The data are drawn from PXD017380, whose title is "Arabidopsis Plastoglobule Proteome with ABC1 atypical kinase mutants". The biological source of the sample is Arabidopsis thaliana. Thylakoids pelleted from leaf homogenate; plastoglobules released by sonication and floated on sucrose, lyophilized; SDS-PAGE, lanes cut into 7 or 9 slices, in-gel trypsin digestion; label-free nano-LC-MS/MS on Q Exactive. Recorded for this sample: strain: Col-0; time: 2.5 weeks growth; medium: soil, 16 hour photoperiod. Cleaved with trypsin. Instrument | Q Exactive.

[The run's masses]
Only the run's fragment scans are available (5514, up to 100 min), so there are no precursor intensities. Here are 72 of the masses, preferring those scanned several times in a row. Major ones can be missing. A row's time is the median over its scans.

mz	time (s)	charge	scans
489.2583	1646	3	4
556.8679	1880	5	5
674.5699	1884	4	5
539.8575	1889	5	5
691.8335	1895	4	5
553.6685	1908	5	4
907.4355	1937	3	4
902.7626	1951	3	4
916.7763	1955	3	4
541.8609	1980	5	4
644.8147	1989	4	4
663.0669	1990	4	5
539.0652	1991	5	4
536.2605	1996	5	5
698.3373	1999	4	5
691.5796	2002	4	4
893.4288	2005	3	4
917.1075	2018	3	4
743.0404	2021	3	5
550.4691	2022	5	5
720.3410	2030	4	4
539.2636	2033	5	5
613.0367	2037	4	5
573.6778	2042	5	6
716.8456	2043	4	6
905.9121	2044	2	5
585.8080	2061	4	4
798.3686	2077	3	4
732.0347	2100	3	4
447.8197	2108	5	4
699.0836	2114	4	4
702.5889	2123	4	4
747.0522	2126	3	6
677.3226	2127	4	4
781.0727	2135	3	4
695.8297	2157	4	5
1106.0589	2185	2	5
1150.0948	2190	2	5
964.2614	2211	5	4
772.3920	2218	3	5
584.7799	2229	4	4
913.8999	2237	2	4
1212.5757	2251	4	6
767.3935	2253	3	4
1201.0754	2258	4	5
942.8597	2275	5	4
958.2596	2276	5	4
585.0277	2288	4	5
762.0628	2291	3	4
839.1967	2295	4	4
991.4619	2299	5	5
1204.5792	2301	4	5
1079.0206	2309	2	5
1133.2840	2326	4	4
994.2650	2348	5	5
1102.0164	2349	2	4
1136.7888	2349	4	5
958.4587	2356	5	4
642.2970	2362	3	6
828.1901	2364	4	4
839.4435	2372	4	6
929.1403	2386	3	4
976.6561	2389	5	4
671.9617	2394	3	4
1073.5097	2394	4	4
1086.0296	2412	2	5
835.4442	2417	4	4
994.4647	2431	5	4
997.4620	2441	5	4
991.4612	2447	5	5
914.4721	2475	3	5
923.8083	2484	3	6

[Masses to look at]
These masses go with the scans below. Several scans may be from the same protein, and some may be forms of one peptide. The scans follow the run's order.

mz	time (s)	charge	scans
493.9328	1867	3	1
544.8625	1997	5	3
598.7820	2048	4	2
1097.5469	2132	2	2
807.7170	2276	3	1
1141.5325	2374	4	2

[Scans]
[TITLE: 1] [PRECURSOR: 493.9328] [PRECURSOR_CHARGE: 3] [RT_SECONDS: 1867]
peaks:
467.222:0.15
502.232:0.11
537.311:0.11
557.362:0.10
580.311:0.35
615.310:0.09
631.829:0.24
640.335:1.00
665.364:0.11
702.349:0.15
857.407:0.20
Ion assignments:
537.311 → y4
665.364 → y5
640.335 → y10++
702.349 → b6
631.829 → y10-NH3++
Possible peptides: {"SITREDLQNYIK": "fairly confident"}
Source protein: Probable mitochondrial-processing peptidase subunit beta, mitochondrial (MPPbeta, Q42290)

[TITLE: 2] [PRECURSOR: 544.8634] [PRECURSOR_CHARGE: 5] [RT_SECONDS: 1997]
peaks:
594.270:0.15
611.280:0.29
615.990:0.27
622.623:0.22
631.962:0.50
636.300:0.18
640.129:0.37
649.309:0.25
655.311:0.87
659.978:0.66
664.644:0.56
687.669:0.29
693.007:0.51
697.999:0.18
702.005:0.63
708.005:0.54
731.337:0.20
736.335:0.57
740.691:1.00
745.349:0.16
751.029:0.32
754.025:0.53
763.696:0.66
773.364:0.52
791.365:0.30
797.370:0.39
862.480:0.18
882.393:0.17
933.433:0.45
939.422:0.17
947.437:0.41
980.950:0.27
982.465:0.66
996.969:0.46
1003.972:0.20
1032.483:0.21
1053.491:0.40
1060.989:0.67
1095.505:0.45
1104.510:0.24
Ion assignments: none
Possible peptides: not identified

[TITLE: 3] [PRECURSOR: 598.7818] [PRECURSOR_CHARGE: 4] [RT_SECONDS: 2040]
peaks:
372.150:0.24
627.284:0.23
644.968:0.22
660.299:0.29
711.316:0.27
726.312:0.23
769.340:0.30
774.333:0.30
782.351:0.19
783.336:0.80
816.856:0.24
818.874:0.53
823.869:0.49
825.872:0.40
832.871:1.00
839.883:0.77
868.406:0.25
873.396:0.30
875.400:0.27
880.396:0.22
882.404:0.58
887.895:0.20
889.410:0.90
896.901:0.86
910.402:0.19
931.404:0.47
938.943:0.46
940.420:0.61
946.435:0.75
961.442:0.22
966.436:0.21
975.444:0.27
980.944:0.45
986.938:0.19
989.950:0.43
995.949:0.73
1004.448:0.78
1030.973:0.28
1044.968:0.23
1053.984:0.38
Ion assignments: none
Possible peptides: none found

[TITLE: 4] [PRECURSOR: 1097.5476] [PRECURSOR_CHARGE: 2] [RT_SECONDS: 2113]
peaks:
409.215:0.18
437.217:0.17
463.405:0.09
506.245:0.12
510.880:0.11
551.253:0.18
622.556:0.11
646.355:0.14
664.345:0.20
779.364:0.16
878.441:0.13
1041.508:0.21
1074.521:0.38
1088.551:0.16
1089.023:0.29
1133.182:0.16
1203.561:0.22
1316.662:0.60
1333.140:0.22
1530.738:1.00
Ion assignments:
646.355 → y6
1074.521 → y10
1203.561 → y11
1316.662 → y12
1530.738 → y14
437.217 → b4
551.253 → b5
664.345 → b6
779.364 → b7
878.441 → b8
1088.551 → precursor-H2O++
1089.023 → precursor-NH3++
Possible peptides: {"LGEHNIDVLEGNEQFIN(-nh3)AAK": "doubtful"}
Source protein: Trypsin (P00761, Sus scrofa), a common contaminant, if the peptide is right

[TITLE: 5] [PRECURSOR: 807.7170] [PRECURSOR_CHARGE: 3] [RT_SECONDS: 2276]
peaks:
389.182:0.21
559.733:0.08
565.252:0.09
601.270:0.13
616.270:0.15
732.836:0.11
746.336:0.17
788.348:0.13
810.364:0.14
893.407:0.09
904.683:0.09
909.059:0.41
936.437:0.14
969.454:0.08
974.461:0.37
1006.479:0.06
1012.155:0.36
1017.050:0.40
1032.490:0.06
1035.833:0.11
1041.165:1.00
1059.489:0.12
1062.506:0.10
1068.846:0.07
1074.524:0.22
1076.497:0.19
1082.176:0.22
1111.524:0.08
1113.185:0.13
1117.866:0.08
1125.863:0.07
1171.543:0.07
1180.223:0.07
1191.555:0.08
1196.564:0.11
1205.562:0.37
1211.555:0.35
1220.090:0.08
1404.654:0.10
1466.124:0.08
Ion assignments: none
Possible peptides: unassigned

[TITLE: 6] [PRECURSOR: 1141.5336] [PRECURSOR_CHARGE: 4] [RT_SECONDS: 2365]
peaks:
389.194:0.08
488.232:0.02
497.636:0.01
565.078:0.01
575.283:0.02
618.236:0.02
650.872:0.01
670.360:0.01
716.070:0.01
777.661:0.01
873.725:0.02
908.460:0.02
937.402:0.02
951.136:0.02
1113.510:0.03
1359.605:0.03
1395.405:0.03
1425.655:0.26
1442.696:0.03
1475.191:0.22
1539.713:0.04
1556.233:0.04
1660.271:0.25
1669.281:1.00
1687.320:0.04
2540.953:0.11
Ion assignments: none
Possible peptides: no confident match

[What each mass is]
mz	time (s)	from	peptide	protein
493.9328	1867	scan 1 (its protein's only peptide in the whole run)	SITREDLQNYIK	MPPbeta (rests on one peptide)
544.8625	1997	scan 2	unknown	-
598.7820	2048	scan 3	unknown	-
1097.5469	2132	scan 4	LGEHNIDVLEGNEQFIN(-nh3)AAK (only a guess)	Trypsin (P00761) of Sus scrofa, a contaminant, if the peptide is right
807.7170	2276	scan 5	unknown	-
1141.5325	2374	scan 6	unknown	-